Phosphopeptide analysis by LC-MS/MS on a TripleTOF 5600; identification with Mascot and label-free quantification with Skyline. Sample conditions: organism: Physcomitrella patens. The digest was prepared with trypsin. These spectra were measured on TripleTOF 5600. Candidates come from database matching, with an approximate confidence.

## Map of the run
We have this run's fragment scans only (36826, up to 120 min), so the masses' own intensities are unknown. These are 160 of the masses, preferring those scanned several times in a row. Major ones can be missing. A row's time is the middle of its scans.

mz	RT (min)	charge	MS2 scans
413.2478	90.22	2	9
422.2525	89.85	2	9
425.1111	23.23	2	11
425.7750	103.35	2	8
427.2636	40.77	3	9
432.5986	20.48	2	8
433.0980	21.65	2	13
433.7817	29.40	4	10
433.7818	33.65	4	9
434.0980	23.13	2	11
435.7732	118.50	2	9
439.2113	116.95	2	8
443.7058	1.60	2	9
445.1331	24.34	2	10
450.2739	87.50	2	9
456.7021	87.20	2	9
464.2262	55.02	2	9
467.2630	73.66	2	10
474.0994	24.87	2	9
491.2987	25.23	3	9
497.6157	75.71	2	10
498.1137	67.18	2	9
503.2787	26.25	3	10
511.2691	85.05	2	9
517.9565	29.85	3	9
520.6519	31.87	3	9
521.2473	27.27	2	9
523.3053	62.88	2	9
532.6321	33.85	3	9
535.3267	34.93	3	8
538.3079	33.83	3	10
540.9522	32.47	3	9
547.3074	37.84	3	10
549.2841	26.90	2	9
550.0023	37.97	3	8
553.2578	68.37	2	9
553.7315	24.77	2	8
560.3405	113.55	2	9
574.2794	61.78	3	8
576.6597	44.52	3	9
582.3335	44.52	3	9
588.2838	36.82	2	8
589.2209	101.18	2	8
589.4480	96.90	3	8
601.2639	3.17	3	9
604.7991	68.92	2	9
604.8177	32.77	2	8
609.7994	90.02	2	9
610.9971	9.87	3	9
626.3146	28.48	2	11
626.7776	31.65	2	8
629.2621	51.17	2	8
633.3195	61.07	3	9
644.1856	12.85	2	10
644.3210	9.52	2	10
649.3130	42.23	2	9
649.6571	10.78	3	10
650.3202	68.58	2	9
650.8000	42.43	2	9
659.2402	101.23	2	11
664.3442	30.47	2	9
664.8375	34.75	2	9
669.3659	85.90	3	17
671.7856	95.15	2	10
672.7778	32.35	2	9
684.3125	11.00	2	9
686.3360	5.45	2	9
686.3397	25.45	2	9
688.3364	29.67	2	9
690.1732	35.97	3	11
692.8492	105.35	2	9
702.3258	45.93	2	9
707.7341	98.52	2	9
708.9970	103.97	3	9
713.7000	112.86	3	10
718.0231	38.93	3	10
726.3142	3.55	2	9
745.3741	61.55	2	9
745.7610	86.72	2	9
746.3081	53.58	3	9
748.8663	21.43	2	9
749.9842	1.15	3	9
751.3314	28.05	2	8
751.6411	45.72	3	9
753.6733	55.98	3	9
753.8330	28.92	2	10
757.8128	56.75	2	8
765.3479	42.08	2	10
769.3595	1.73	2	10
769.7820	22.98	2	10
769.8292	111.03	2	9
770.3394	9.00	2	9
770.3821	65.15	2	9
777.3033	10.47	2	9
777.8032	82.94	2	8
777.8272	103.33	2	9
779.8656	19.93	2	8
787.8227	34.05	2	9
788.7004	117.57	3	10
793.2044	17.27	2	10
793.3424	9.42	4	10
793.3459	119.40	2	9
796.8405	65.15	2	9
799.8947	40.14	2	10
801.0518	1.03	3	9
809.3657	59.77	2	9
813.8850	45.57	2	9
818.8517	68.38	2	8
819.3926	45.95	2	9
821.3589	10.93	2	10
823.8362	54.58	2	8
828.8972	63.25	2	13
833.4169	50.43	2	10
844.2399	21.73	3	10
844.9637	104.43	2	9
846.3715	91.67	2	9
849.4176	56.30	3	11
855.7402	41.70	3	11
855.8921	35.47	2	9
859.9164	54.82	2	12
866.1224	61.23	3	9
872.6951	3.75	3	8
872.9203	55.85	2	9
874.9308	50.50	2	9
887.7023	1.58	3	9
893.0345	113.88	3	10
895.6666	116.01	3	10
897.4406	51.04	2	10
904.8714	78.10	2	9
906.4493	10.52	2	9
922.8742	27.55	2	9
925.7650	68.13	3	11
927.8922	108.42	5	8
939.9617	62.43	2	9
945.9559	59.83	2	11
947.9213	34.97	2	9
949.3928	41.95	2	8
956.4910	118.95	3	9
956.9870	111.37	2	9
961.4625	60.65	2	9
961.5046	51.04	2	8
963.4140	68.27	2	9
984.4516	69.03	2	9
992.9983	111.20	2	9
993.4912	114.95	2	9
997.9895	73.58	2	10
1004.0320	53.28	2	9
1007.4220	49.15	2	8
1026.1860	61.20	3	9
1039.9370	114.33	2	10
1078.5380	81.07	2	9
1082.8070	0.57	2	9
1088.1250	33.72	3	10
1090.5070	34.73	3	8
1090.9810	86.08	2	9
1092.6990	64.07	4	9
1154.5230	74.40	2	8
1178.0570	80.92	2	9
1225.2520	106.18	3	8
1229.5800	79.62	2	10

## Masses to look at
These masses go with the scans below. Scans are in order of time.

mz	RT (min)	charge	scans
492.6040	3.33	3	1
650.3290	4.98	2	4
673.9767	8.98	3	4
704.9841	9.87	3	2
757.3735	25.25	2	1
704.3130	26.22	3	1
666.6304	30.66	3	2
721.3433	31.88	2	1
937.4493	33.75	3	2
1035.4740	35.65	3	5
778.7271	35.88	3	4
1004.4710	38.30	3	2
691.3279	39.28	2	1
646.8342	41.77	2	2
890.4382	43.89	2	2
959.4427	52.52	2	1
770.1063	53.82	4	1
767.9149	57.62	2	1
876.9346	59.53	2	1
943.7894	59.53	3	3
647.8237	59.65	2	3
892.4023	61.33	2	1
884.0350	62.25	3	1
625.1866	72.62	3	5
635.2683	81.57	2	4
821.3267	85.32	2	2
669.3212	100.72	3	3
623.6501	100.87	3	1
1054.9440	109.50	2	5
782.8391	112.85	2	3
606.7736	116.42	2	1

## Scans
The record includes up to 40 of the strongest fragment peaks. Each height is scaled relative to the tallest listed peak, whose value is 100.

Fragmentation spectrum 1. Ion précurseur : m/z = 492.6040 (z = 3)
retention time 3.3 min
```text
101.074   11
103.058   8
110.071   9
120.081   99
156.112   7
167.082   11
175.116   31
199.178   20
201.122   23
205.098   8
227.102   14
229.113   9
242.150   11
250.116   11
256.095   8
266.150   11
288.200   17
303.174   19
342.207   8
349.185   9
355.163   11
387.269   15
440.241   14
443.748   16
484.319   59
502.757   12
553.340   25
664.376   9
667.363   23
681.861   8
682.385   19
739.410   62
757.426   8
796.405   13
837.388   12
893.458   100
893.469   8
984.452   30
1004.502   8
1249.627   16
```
What each peak is: 175.116 [y1+], 303.174 [y2+], 440.241 [y3+], 667.363 [y5+], 796.405 [y6+], 893.458 [y7+], 1249.627 [y10+], 681.861 [y11++], 342.207 [b3+], 1004.502 [y8-NH3+], 502.757 [y8-NH3++], 199.178 [a2+], 355.163 [int. QPE], 110.071 [Imm-H]
Sequence: ILDIQPEQVHQR (confidence 99%)

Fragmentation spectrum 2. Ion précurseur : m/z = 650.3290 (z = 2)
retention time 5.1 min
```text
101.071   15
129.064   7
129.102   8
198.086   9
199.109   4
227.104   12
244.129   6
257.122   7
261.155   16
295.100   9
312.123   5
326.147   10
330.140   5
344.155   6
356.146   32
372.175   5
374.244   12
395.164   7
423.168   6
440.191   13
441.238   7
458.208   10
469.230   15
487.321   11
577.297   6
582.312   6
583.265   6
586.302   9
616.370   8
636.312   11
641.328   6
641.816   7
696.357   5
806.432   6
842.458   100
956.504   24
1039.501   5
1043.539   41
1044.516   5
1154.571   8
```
What each peak is: 261.155 [y2+], 374.244 [y3+], 487.321 [y4+], 616.370 [y5+], 842.458 [y7+], 956.504 [y8+], 1043.539 [y9+], 586.302 [y10++], 129.064 [b2+], 257.122 [b3+], 344.155 [b4+], 458.208 [b5+], 1039.501 [b10+], 129.102 [y1-H2O+], 244.129 [y2-NH3+], 1154.571 [y10-NH3+], 577.297 [y10-H2O++], 326.147 [b4-H2O+], 440.191 [b5-H2O+], 101.071 [a2+], 641.328 [precursor-H2O++], 641.816 [precursor-NH3++], 227.104 [int. PE], 330.140 [int. QSN], 356.146 [int. PEE], 372.175 [int. EEL], 469.230 [int. PEEL], 582.312 [int. PEELL], 696.357 [int. PEELLN]
Sequence: GAQSNPEELLNK (confidence 99%)

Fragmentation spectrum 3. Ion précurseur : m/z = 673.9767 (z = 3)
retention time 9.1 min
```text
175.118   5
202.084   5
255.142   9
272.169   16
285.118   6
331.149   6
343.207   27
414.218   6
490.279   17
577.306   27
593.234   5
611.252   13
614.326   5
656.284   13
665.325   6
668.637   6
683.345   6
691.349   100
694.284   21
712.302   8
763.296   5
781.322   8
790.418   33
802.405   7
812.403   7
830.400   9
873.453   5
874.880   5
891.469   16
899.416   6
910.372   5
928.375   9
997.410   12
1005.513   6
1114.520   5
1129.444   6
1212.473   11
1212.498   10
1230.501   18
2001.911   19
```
What each peak is: 175.118 [y1+], 272.169 [y2+], 343.207 [y3+], 490.279 [y4+], 577.306 [y5+], 691.349 [y6+], 790.418 [y7+], 891.469 [y8+], 1005.513 [y9+], 611.252 [b5+], 712.302 [b6+], 928.375 [b8+], 1129.444 [b10+], 1230.501 [b11+], 874.880 [b16++], 255.142 [y2-NH3+], 873.453 [y8-H2O+], 414.218 [b4-H3PO4+], 593.234 [b5-H2O+], 614.326 [b6-H3PO4+], 694.284 [b6-H2O+], 781.322 [b7-H2O+], 830.400 [b8-H3PO4+], 910.372 [b8-H2O+], 997.410 [b9-H2O+], 1212.498 [b11-H2O+], 656.284 [b12-H2O++]
Sequence: RSS[+79.9663]TVTSESNTVNSFAPR (confidence 45%); or RS[+79.9663]STVTSESNTVNSFAPR (confidence 40%); or RSST[+79.9663]VTSESNTVNSFAPR (confidence 10%)
The site of the modification is ambiguous.

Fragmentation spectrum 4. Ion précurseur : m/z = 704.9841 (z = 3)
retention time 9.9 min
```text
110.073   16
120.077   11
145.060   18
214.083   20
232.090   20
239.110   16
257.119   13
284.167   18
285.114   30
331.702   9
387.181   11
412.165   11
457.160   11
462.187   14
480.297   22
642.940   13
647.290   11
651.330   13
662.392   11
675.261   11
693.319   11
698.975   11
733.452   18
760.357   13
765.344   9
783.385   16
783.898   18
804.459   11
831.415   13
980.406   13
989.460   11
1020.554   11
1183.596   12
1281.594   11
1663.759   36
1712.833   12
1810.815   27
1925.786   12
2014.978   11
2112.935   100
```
What each peak is: 284.167 [y2+], 480.297 [y4+], 647.290 [y5+], 831.415 [y7+], 1281.594 [y11+], 760.357 [y13++], 1663.759 [y15+], 1810.815 [y16+], 145.060 [b2+], 232.090 [b3+], 662.392 [y6-H3PO4+], 331.702 [y6-H3PO4++], 804.459 [y8-H3PO4+], 1020.554 [y10-H3PO4+], 1183.596 [y11-H3PO4+], 783.385 [y15-H3PO4++], 1712.833 [y16-H3PO4+], 214.083 [b3-H2O+], 285.114 [b4-H2O+], 698.975 [precursor-H2O+++], 2112.935 [precursor+], 110.073 [Imm-H]
Sequence: SGSAFGSTHYESAALS[+79.9663]PVHK (confidence 99%)

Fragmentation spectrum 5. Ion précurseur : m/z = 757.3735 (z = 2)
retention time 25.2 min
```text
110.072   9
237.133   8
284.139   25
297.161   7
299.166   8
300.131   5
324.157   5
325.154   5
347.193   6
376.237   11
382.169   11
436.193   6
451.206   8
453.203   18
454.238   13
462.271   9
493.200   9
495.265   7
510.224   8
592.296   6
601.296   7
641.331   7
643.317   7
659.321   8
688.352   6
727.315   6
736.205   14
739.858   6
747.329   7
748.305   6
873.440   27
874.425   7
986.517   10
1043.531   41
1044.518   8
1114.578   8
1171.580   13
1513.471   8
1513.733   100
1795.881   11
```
What each peak is: 284.139 [y2+], 454.238 [y4+], 688.352 [y6+], 873.440 [y8+], 986.517 [y9+], 1043.531 [y10+], 1114.578 [y11+], 1171.580 [y12+], 643.317 [y13++], 641.331 [b7+], 325.154 [b3-H2O+], 382.169 [b4-H2O+], 453.203 [b5-H2O+], 510.224 [b6-H2O+], 300.131 [int. NGAG], 110.072 [Imm-H]
Sequence: EVNGAGINASFAVHQ (confidence 99%)

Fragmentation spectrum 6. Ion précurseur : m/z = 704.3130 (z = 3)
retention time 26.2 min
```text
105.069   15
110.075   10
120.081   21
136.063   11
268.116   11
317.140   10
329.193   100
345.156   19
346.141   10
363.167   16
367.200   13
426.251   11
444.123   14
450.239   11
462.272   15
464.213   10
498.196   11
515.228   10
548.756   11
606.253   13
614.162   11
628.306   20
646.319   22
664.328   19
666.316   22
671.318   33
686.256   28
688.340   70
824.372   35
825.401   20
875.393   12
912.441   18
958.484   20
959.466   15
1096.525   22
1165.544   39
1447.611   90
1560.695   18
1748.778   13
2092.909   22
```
What each peak is: 329.193 [y3+], 688.340 [y6+], 825.401 [y7+], 912.441 [y8+], 1096.525 [y10+], 548.756 [y10++], 1447.611 [y13+], 1560.695 [y14+], 824.372 [y15++], 1748.778 [y16+], 363.167 [b3+], 464.213 [b4+], 664.328 [b6+], 671.318 [y6-NH3+], 1165.544 [y11-H3PO4+], 345.156 [b3-H2O+], 346.141 [b3-NH3+], 646.319 [b6-H2O+], 120.081 [Imm-F]
Sequence: FSQTSLPSS[+79.9663]PSSHPFDGPR (confidence 90%); or FSQTSLPS[+79.9663]SPSSHPFDGPR (confidence 5%)
The site of the modification is ambiguous.

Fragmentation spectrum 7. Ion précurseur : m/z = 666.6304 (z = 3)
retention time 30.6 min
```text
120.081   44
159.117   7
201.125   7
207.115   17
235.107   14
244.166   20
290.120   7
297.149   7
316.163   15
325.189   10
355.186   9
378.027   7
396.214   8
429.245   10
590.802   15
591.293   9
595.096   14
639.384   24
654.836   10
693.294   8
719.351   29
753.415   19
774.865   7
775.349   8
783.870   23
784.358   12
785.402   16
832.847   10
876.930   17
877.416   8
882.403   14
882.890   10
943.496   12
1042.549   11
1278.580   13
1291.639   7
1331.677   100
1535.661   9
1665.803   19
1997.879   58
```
What each peak is: 1278.580 [y11+], 1535.661 [y13+], 832.847 [y14++], 882.403 [y15++], 235.107 [b2+], 590.802 [y11-H3PO4++], 654.836 [y12-H3PO4++], 719.351 [y13-H3PO4++], 783.870 [y14-H3PO4++], 1665.803 [y15-H3PO4+], 876.930 [y16-H3PO4++], 316.163 [b3-H2O+], 207.115 [a2+], 1997.879 [precursor+], 120.081 [Imm-F]
Sequence: FSVEEQGSYAPTRS[+79.9663]FGR (confidence 50%); or FSVEEQGS[+79.9663]YAPTRSFGR (confidence 20%); or FSVEEQGSYAPT[+79.9663]RSFGR (confidence 20%)
The site of the modification is ambiguous.

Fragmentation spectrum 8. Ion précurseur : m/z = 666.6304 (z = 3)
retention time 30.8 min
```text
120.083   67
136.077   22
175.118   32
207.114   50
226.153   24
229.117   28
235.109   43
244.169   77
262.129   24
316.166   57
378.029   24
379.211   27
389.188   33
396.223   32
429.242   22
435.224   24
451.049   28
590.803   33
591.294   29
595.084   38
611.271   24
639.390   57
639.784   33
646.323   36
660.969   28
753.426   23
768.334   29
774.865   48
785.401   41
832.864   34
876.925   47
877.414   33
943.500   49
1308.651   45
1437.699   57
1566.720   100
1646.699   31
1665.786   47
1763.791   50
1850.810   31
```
What each peak is: 175.118 [y1+], 379.211 [y3+], 611.271 [y10++], 639.784 [y11++], 768.334 [y13++], 832.864 [y14++], 1763.791 [y15+], 1850.810 [y16+], 235.109 [b2+], 590.803 [y11-H3PO4++], 1308.651 [y12-H3PO4+], 1437.699 [y13-H3PO4+], 1566.720 [y14-H3PO4+], 1646.699 [y14-H2O+], 1665.786 [y15-H3PO4+], 876.925 [y16-H3PO4++], 316.166 [b3-H2O+], 207.114 [a2+], 229.117 [int. VE], 120.083 [Imm-F], 136.077 [Imm-Y]
Sequence: FSVEEQGSYAPTRS[+79.9663]FGR (confidence 50%); or FSVEEQGS[+79.9663]YAPTRSFGR (confidence 35%); or FSVEEQGSYAPT[+79.9663]RSFGR (confidence 15%)
The site of the modification is ambiguous.

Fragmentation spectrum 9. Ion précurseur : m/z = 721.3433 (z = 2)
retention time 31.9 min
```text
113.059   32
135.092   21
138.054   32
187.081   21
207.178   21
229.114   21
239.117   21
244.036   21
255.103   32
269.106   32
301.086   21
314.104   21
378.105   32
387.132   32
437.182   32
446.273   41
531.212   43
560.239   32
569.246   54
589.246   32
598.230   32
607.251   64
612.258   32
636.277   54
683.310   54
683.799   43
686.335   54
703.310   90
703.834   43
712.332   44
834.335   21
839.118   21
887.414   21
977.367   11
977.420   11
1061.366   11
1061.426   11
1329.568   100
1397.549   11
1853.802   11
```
What each peak is: nothing assigned
Sequence: unknown

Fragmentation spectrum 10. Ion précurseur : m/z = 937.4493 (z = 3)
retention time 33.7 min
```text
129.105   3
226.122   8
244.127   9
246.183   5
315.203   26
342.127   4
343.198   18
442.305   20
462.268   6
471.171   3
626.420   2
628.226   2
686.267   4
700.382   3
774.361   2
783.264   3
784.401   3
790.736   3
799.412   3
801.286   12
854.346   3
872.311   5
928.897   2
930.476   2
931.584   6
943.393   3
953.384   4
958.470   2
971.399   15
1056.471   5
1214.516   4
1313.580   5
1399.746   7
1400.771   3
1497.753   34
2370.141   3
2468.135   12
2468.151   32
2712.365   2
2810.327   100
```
What each peak is: 246.183 [y2+], 442.305 [y4+], 626.420 [y6+], 931.584 [y9+], 1497.753 [y14+], 2468.135 [y23+], 244.127 [b3+], 343.198 [b4+], 1214.516 [b12+], 1313.580 [b13+], 1399.746 [y14-H3PO4+], 700.382 [y14-H3PO4++], 2370.141 [y23-H3PO4+], 226.122 [b3-H2O+], 315.203 [a4+], 2810.327 [precursor+], 342.127 [int. PED], 471.171 [int. PEDE], 686.267 [int. PEDESQ]
Sequence: VSGVPEDESQDAVPSSQS[+79.9663]PAHAIPVVK (confidence 60%); or VSGVPEDESQDAVPSS[+79.9663]QSPAHAIPVVK (confidence 15%); or VSGVPEDESQDAVPS[+79.9663]SQSPAHAIPVVK (confidence 10%)
The site of the modification is ambiguous.

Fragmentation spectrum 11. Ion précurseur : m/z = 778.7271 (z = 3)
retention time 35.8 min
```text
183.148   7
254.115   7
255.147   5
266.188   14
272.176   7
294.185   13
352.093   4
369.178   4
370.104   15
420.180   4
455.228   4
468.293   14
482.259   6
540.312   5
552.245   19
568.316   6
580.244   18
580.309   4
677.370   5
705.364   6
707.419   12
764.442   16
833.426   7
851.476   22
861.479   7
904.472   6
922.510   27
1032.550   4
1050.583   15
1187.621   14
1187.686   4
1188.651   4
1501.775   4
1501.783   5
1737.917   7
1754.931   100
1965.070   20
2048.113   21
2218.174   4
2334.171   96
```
What each peak is: 272.176 [y2+], 468.293 [y4+], 707.419 [y7+], 764.442 [y8+], 851.476 [y9+], 922.510 [y10+], 1050.583 [y11+], 1187.621 [y12+], 1501.783 [y15+], 1754.931 [y18+], 1965.070 [y20+], 370.104 [b3+], 580.244 [b5+], 255.147 [y2-NH3+], 1032.550 [y11-H2O+], 1737.917 [y18-NH3+], 2048.113 [y21-H2O+], 352.093 [b3-H2O+], 369.178 [b4-H3PO4+], 482.259 [b5-H3PO4+], 552.245 [a5+], 2334.171 [precursor+], 455.228 [int. PGVSN]
Sequence: S[+79.9663]TTPIPGVSNLHQASGPAAPVPR (confidence 55%); or STT[+79.9663]PIPGVSNLHQASGPAAPVPR (confidence 30%); or ST[+79.9663]TPIPGVSNLHQASGPAAPVPR (confidence 10%)
The site of the modification is ambiguous.

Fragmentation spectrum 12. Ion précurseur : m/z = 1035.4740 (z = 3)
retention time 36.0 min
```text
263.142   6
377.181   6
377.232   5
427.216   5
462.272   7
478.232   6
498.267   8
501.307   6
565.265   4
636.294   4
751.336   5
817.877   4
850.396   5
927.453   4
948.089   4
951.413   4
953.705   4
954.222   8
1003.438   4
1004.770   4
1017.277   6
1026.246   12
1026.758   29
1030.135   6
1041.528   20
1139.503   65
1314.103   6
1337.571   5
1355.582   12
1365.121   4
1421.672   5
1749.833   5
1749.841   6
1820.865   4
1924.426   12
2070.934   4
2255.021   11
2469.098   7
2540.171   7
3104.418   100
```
What each peak is: 501.307 [y4+], 1139.503 [y10+], 1749.833 [y16+], 1820.865 [y17+], 2255.021 [y21+], 2469.098 [y23+], 2540.171 [y24+], 1314.103 [y25++], 263.142 [b2+], 377.181 [b3+], 478.232 [b4+], 565.265 [b5+], 636.294 [b6+], 751.336 [b7+], 850.396 [b8+], 1355.582 [b13+], 1041.528 [y10-H3PO4+], 817.877 [y15-H2O++], 1337.571 [b13-H2O+], 3104.418 [precursor+]
Sequence: VYNTSADVTM[+15.9949]DAAPTVEAIPSTDAS[+79.9663]PEKK (confidence 75%); or VYNTSADVTM[+15.9949]DAAPTVEAIPS[+79.9663]TDASPEKK (confidence 10%); or VYNTSADVTM[+15.9949]DAAPTVEAIPST[+79.9663]DASPEKK (confidence 10%)
The site of the modification is ambiguous.

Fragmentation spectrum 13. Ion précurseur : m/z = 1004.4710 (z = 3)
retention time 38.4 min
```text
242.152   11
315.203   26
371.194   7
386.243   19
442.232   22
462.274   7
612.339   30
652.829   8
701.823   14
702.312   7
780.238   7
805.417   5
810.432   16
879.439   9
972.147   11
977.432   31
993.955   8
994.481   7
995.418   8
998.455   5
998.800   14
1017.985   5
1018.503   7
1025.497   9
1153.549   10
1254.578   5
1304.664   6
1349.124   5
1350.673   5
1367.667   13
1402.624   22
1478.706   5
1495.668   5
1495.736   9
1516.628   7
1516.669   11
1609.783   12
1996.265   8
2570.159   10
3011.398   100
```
What each peak is: 315.203 [y3+], 386.243 [y4+], 612.339 [y6+], 810.432 [y8+], 977.432 [y9+], 1402.624 [y13+], 701.823 [y13++], 1516.669 [y14+], 993.955 [y18++], 2570.159 [y24+], 242.152 [b2+], 371.194 [b3+], 442.232 [b4+], 1025.497 [b10+], 1153.549 [b11+], 1254.578 [b12+], 1367.667 [b13+], 1495.736 [b14+], 1609.783 [b15+], 1304.664 [y13-H3PO4+], 652.829 [y13-H3PO4++], 1350.673 [b13-NH3+], 1478.706 [b14-NH3+], 998.455 [precursor-H2O+++], 998.800 [precursor-NH3+++], 3011.398 [precursor+]
Sequence: LQEAPSDNGLQTLQNPNDVS[+79.9663]PTPEAPAK (confidence 98%)

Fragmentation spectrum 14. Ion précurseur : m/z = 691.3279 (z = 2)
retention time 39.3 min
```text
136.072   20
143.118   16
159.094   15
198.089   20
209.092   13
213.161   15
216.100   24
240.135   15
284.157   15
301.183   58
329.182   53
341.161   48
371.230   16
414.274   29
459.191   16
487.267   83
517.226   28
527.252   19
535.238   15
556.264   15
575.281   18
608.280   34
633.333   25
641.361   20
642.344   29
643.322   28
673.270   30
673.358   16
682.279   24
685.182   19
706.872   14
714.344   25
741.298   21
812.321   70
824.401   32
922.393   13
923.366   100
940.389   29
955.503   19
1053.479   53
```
What each peak is: 487.267 [y4+], 741.298 [y6+], 940.389 [y8+], 1053.479 [y9+], 216.100 [b3+], 329.182 [b4+], 641.361 [b7+], 643.322 [y6-H3PO4+], 922.393 [y8-H2O+], 923.366 [y8-NH3+], 955.503 [y9-H3PO4+], 198.089 [b3-H2O+], 642.344 [precursor-H3PO4++], 341.161 [int. PGW], 371.230 [int. SGLL], 159.094 [Imm-W]
Sequence: ASGLLQASS[+79.9663]PGWK (confidence 85%); or ASGLLQAS[+79.9663]SPGWK (confidence 15%)
The site of the modification is ambiguous.

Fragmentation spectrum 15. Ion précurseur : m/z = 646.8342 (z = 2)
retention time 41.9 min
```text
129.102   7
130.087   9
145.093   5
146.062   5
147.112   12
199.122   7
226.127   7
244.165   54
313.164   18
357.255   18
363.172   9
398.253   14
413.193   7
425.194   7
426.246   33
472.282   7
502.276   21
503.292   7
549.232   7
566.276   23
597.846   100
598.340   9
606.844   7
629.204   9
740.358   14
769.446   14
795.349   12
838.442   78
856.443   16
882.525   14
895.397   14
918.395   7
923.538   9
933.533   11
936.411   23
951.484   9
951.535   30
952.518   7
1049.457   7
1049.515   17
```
What each peak is: 147.112 [y1+], 244.165 [y2+], 357.255 [y3+], 472.282 [y4+], 769.446 [y7+], 882.525 [y8+], 936.411 [b8+], 1049.515 [b9+], 129.102 [y1-H2O+], 130.087 [y1-NH3+], 952.518 [y9-NH3+], 226.127 [b2-H3PO4+], 313.164 [b3-H3PO4+], 426.246 [b4-H3PO4+], 838.442 [b8-H3PO4+], 918.395 [b8-H2O+], 951.535 [b9-H3PO4+], 597.846 [precursor-H3PO4++]
Sequence: RS[+79.9663]SLPSLDLPK (confidence 99%)

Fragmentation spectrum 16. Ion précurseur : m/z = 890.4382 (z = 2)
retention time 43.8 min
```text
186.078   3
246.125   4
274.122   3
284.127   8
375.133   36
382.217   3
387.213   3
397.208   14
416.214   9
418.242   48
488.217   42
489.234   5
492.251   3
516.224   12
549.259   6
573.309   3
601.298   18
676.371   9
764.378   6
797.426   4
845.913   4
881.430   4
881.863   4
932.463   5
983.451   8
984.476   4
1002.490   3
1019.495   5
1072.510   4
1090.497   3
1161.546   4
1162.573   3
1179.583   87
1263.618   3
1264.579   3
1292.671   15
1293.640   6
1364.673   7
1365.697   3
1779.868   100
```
What each peak is: 416.214 [y5+], 983.451 [y11+], 1179.583 [y13+], 1292.671 [y14+], 375.133 [b3+], 488.217 [b4+], 601.298 [b5+], 797.426 [b7+], 1364.673 [b13+], 845.913 [b17++], 1161.546 [y13-H2O+], 573.309 [a5+], 881.430 [precursor-H2O++], 1779.868 [precursor+], 274.122 [int. C[+57.0215]I]
Sequence: DVC[+57.0215]IIPVSAHGTNPASAA (confidence 90%)

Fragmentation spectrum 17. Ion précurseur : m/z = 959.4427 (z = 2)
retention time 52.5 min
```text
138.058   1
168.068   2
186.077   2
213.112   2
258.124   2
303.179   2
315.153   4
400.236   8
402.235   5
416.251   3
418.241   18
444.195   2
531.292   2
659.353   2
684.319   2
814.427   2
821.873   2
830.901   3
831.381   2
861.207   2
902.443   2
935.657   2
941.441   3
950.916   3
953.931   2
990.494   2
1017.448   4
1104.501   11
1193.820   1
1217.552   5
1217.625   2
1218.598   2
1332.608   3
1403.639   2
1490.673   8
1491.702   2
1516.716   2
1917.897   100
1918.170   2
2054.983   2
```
What each peak is: 303.179 [y2+], 531.292 [y4+], 659.353 [y5+], 902.443 [y7+], 1017.448 [y8+], 1104.501 [y9+], 1332.608 [y11+], 1490.673 [y13+], 830.901 [y15++], 258.124 [b2+], 315.153 [b3+], 814.427 [b8+], 821.873 [y15-H2O++], 1917.897 [precursor+]
Sequence: WAGLGTDISDDQQDIQR (confidence 90%)

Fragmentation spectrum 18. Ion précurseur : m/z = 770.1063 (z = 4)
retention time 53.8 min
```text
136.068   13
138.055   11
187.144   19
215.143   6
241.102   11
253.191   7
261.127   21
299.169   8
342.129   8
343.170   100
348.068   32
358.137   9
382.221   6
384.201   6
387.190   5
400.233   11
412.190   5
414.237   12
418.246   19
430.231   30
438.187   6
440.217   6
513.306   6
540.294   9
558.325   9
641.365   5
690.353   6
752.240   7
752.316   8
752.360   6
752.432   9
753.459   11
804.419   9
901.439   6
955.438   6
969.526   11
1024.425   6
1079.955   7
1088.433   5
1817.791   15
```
What each peak is: 430.231 [y4+], 558.325 [y5+], 969.526 [y9+], 1817.791 [y14+], 215.143 [b2+], 414.237 [b4+], 513.306 [b5+], 641.365 [b6+], 804.419 [b7+], 187.144 [a2+], 342.129 [int. PDE], 358.137 [int. QDN], 540.294 [int. PAGWK]
Sequence: TLQAVQYVQDNPDEVC[+305.0682]PAGWKPGEK (confidence 35%)

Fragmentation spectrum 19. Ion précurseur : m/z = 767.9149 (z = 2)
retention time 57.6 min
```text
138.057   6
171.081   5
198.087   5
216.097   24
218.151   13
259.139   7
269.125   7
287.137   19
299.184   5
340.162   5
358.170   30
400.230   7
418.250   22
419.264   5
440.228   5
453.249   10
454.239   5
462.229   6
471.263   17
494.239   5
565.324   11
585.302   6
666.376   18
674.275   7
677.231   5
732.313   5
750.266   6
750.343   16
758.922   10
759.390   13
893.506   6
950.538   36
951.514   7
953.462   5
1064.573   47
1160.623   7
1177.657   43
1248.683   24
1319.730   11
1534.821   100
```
What each peak is: 218.151 [y2+], 565.324 [y5+], 666.376 [y6+], 893.506 [y8+], 950.538 [y9+], 1064.573 [y10+], 1177.657 [y11+], 1248.683 [y12+], 1319.730 [y13+], 216.097 [b2+], 287.137 [b3+], 358.170 [b4+], 471.263 [b5+], 585.302 [b6+], 1160.623 [y11-NH3+], 198.087 [b2-H2O+], 269.125 [b3-H2O+], 340.162 [b4-H2O+], 453.249 [b5-H2O+], 953.462 [b10-NH3+], 259.139 [a3+], 758.922 [precursor-H2O++], 759.390 [precursor-NH3++], 1534.821 [precursor+]
Sequence: NTAALNGNITFSIAK (confidence 99%)

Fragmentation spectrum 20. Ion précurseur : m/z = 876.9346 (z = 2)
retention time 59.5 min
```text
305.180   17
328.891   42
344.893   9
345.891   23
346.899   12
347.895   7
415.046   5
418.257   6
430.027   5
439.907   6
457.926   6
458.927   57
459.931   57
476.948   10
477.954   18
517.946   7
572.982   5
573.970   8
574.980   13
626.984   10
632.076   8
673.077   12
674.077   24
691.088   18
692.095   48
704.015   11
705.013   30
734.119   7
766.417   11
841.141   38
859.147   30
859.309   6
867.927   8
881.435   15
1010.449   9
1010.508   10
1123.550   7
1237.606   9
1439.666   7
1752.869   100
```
What each peak is: 305.180 [y3+], 766.417 [y7+], 881.435 [y8+], 1123.550 [y10+], 1237.606 [y11+], 1439.666 [y13+], 867.927 [precursor-H2O++], 1752.869 [precursor+]
Sequence: SLLDSNLEDGQYISAK (confidence 90%)

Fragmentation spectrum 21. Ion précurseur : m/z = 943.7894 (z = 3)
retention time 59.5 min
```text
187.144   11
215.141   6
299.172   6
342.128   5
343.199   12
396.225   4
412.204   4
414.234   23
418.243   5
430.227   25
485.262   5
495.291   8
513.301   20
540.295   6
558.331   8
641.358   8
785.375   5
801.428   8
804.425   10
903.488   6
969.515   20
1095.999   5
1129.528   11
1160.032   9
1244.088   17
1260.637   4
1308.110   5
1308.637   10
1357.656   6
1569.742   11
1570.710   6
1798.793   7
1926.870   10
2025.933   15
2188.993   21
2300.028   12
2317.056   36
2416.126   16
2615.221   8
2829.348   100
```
What each peak is: 430.227 [y4+], 558.331 [y5+], 801.428 [y7+], 969.515 [y9+], 485.262 [y9++], 1129.528 [y10+], 1569.742 [y14+], 785.375 [y14++], 1798.793 [y16+], 1926.870 [y17+], 2025.933 [y18+], 2188.993 [y19+], 2317.056 [y20+], 2416.126 [y21+], 1244.088 [y22++], 2615.221 [y23+], 1308.110 [y23++], 215.141 [b2+], 343.199 [b3+], 414.234 [b4+], 513.301 [b5+], 641.358 [b6+], 804.425 [b7+], 903.488 [b8+], 1260.637 [b11+], 1357.656 [b12+], 2300.028 [y20-NH3+], 396.225 [b4-H2O+], 495.291 [b5-H2O+], 187.144 [a2+], 2829.348 [precursor+], 299.172 [int. QAV], 342.128 [int. PDE], 540.295 [int. PAGWK]
Sequence: TLQAVQYVQDNPDEVC[+57.0215]PAGWKPGEK (confidence 99%)

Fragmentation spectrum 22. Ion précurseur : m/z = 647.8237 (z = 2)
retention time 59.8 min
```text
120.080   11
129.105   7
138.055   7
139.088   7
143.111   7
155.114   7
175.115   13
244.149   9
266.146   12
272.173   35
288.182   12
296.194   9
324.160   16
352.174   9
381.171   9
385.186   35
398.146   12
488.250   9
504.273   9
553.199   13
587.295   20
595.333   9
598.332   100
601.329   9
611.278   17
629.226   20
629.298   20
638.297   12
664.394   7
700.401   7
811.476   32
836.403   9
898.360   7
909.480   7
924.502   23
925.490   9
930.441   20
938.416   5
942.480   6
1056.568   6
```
What each peak is: 272.173 [y2+], 488.250 [y4+], 601.329 [y5+], 700.401 [y6+], 925.490 [b9-H3PO4+]
Sequence: KT[+79.9663]PTSVISEPR (confidence 70%); or KTPTS[+79.9663]VISEPR (confidence 10%); or KTPT[+79.9663]SVISEPR (confidence 10%)
The site of the modification is ambiguous.

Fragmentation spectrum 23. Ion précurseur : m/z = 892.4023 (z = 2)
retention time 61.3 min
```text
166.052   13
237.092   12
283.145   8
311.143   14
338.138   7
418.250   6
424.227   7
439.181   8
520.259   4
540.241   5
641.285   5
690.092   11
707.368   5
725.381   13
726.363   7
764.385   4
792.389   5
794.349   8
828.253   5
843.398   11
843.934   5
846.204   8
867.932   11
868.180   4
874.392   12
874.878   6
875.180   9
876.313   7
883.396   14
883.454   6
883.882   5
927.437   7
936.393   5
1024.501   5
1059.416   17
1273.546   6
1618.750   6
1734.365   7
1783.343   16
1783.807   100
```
What each peak is: 166.052 [y1+], 237.092 [y2+], 338.138 [y3+], 439.181 [y4+], 540.241 [y5+], 641.285 [y6+], 1059.416 [y10+], 1273.546 [y12+], 311.143 [b2+], 424.227 [b3+], 725.381 [b6+], 927.437 [b8+], 1618.750 [b15+], 707.368 [b6-H2O+], 283.145 [a2+], 883.396 [precursor-H2O++], 883.882 [precursor-NH3++], 1783.807 [precursor+]
Sequence: FYLSTISDTDTTTTAM[+15.9949] (confidence 99%)

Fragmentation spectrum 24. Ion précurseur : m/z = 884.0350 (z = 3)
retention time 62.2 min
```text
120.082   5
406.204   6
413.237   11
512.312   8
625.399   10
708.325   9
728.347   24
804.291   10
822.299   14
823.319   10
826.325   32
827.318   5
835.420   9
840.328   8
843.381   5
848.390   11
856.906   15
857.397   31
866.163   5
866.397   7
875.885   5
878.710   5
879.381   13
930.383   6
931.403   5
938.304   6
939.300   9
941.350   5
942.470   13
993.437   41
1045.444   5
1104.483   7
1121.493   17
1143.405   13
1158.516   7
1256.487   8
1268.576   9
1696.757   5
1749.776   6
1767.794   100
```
What each peak is: 406.204 [y4+], 708.325 [y7+], 879.381 [y9+], 993.437 [y10+], 1121.493 [y11+], 1268.576 [y12+], 856.906 [y16++], 938.304 [b8+], 1104.483 [y11-NH3+], 848.390 [y16-NH3++], 840.328 [b8-H3PO4+], 120.082 [Imm-F]
Sequence: TS[+79.9663]SYGNTM[+15.9949]PSLFFQNGNSSQGSSR (confidence 30%); or TSS[+79.9663]YGNTM[+15.9949]PSLFFQNGNSSQGSSR (confidence 25%); or T[+79.9663]SSYGNTM[+15.9949]PSLFFQNGNSSQGSSR (confidence 15%); or TSSYGNT[+79.9663]M[+15.9949]PSLFFQNGNSSQGSSR (confidence 10%)
The site of the modification is ambiguous.

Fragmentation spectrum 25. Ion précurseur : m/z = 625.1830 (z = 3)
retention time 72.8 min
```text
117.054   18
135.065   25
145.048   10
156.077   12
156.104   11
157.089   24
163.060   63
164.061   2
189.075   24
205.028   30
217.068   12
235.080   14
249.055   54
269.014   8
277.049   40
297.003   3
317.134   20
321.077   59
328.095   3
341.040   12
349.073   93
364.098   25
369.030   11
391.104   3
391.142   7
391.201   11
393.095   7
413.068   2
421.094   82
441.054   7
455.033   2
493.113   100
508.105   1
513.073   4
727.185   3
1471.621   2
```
What each peak is: nothing assigned
Sequence: none found

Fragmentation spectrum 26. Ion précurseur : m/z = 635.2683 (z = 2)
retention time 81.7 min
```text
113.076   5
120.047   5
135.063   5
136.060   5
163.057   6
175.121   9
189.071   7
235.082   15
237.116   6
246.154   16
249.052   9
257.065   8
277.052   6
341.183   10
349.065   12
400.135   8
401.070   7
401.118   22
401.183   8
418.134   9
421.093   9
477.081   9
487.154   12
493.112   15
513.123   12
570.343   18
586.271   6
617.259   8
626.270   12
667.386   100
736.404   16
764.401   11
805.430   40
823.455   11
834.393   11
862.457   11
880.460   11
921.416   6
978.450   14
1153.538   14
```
What each peak is: 175.121 [y1+], 246.154 [y2+], 570.343 [y5+], 667.386 [y6+], 834.393 [y7+], 921.416 [y8+], 978.450 [y9+], 736.404 [y7-H3PO4+], 823.455 [y8-H3PO4+], 880.460 [y9-H3PO4+], 418.134 [b5-H2O+], 586.271 [precursor-H3PO4++], 626.270 [precursor-H2O++]
Sequence: GSM[+15.9949]GSS[+79.9663]PPNLAR (confidence 98%)

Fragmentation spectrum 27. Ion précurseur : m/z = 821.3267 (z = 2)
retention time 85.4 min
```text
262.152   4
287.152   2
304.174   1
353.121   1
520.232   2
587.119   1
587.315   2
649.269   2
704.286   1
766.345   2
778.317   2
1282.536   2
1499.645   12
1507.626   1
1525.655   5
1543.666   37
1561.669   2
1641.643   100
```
What each peak is: 262.152 [y2+], 520.232 [y4+], 649.269 [y5+], 778.317 [y6+], 304.174 [b2+], 287.152 [b2-NH3+], 766.345 [b6-H3PO4+]
Sequence: FREYTS[+79.9663]EEEESR (confidence 65%); or FREYT[+79.9663]SEEEESR (confidence 20%)
The site of the modification is ambiguous.

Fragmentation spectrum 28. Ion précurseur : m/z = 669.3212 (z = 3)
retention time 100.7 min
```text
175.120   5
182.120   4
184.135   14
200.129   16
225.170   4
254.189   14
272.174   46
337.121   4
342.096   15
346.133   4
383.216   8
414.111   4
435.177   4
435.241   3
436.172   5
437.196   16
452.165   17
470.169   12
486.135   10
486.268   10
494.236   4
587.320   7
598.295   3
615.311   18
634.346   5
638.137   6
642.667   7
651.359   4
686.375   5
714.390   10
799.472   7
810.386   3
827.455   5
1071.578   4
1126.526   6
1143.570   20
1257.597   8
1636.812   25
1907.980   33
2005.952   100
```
What each peak is: 175.120 [y1+], 272.174 [y2+], 486.268 [b4+], 615.311 [b5+], 714.390 [b6+], 827.455 [b7+], 1143.570 [b10+], 1257.597 [b11+], 651.359 [y6-H3PO4+], 383.216 [y7-H3PO4++], 598.295 [b5-NH3+], 1126.526 [b10-NH3+], 1636.812 [b15-H3PO4+], 587.320 [a5+], 799.472 [a7+], 2005.952 [precursor+]
Sequence: RLSEEVINSDNPGRS[+79.9663]PR (confidence 99%)

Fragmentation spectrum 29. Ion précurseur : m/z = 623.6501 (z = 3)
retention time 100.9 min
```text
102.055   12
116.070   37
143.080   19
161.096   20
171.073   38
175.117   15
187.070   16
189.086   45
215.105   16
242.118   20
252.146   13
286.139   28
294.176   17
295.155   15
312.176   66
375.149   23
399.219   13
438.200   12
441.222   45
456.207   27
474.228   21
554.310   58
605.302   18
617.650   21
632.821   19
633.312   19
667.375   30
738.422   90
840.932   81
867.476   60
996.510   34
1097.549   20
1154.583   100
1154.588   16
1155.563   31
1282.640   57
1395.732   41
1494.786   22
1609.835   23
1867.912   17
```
What each peak is: 175.117 [y1+], 312.176 [y2+], 441.222 [y3+], 554.310 [y4+], 738.422 [y6+], 867.476 [y7+], 996.510 [y8+], 1097.549 [y9+], 1154.583 [y10+], 1282.640 [y11+], 1395.732 [y12+], 1494.786 [y13+], 1609.835 [y14+], 840.932 [y15++], 189.086 [b2+], 375.149 [b4+], 474.228 [b5+], 295.155 [y2-NH3+], 632.821 [y11-H2O++], 633.312 [y11-NH3++], 242.118 [b3-H2O+], 456.207 [b5-H2O+], 617.650 [precursor-H2O+++], 187.070 [int. AD], 286.139 [int. ADV], 102.055 [Imm-E]
Sequence: STADVIQGTEEALLEHR (confidence 99%)

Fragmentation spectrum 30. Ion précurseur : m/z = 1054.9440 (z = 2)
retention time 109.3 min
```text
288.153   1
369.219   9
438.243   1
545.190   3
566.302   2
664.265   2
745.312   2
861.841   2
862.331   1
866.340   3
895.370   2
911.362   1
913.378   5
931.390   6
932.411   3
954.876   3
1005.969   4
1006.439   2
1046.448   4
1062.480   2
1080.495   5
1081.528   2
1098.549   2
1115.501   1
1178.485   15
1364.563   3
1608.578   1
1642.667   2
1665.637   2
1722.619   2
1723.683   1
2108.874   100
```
What each peak is: 369.219 [y3+], 866.340 [y7+], 1178.485 [y10+], 1364.563 [y12+], 1665.637 [y15+], 861.841 [y16++], 911.362 [y17++], 954.876 [y18++], 288.153 [b3+], 931.390 [b10+], 1115.501 [b12+], 438.243 [y4-H3PO4+], 566.302 [y5-H3PO4+], 1080.495 [y10-H3PO4+], 913.378 [b10-H2O+], 1642.667 [b17-H3PO4+], 1722.619 [b17-H2O+], 1005.969 [precursor-H3PO4++], 1046.448 [precursor-NH3++], 2108.874 [precursor+]
Sequence: SLSVGGDEGEPSQSDQS[+79.9663]PPR (confidence 98%)

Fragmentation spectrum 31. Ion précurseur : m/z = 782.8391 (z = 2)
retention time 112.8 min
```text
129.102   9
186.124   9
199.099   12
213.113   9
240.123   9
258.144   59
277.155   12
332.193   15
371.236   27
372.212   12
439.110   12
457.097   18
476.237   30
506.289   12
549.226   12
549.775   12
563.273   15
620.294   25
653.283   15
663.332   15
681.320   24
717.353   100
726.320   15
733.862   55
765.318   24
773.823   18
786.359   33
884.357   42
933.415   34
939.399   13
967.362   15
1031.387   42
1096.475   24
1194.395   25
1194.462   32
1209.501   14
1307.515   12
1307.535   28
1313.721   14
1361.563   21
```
What each peak is: 332.193 [y3+], 476.237 [y5+], 563.273 [y6+], 620.294 [y7+], 717.353 [y8+], 884.357 [y9+], 1031.387 [y10+], 1194.462 [y11+], 1307.535 [y12+], 258.144 [b3+], 371.236 [b4+], 681.320 [b6+], 1361.563 [b13+], 129.102 [y1-H2O+], 186.124 [y2-H2O+], 786.359 [y9-H3PO4+], 933.415 [y10-H3PO4+], 1096.475 [y11-H3PO4+], 733.862 [precursor-H3PO4++], 773.823 [precursor-H2O++], 277.155 [int. LY]
Sequence: SGILYM[+15.9949]S[+79.9663]PGSGSQGK (confidence 99%)

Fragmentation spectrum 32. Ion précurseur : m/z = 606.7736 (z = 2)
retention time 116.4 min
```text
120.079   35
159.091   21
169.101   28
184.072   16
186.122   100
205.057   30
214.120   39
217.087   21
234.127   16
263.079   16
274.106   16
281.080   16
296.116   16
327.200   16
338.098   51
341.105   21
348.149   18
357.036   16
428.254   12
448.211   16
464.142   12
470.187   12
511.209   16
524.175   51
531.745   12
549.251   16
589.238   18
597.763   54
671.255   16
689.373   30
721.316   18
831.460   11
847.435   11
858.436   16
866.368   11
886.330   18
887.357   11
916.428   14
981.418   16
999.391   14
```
What each peak is: 281.080 [y2+], 338.098 [y3+], 524.175 [y4+], 671.255 [y5+], 886.330 [y7+], 214.120 [b2+], 327.200 [b3+], 428.254 [b4+], 689.373 [b6+], 981.418 [y8-H2O+], 186.122 [a2+], 597.763 [precursor-H2O++], 120.079 [Imm-F], 159.091 [Imm-W]
Sequence: NVLTNFWGM[+15.9949]D (confidence 99%)

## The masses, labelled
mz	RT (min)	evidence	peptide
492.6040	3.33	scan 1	ILDIQPEQVHQR
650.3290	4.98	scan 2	GAQSNPEELLNK
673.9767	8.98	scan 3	RSS[+79.9663]TVTSESNTVNSFAPR (site uncertain)
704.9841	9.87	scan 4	SGSAFGSTHYESAALS[+79.9663]PVHK
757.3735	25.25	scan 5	EVNGAGINASFAVHQ
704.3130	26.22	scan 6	FSQTSLPSS[+79.9663]PSSHPFDGPR (site uncertain)
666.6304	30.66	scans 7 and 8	FSVEEQGSYAPTRS[+79.9663]FGR (site uncertain)
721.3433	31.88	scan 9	no label
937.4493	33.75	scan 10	VSGVPEDESQDAVPSSQS[+79.9663]PAHAIPVVK (site uncertain)
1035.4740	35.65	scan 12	VYNTSADVTM[+15.9949]DAAPTVEAIPSTDAS[+79.9663]PEKK (site uncertain)
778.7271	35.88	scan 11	S[+79.9663]TTPIPGVSNLHQASGPAAPVPR (site uncertain)
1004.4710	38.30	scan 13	LQEAPSDNGLQTLQNPNDVS[+79.9663]PTPEAPAK
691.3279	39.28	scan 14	ASGLLQASS[+79.9663]PGWK (site uncertain)
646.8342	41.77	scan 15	RS[+79.9663]SLPSLDLPK
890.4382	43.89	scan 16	DVC[+57.0215]IIPVSAHGTNPASAA
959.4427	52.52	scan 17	WAGLGTDISDDQQDIQR
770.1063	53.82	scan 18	TLQAVQYVQDNPDEVC[+305.0682]PAGWKPGEK (only a guess)
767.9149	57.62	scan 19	NTAALNGNITFSIAK
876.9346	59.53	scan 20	SLLDSNLEDGQYISAK
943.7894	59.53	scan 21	TLQAVQYVQDNPDEVC[+57.0215]PAGWKPGEK
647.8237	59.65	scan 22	KT[+79.9663]PTSVISEPR (site uncertain)
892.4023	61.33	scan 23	FYLSTISDTDTTTTAM[+15.9949]
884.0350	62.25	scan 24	TS[+79.9663]SYGNTM[+15.9949]PSLFFQNGNSSQGSSR (only a guess)
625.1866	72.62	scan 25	no label
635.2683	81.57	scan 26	GSM[+15.9949]GSS[+79.9663]PPNLAR
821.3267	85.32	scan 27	FREYTS[+79.9663]EEEESR (site uncertain)
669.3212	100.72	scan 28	RLSEEVINSDNPGRS[+79.9663]PR
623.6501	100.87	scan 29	STADVIQGTEEALLEHR
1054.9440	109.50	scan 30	SLSVGGDEGEPSQSDQS[+79.9663]PPR
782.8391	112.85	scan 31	SGILYM[+15.9949]S[+79.9663]PGSGSQGK
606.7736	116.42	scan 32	NVLTNFWGM[+15.9949]D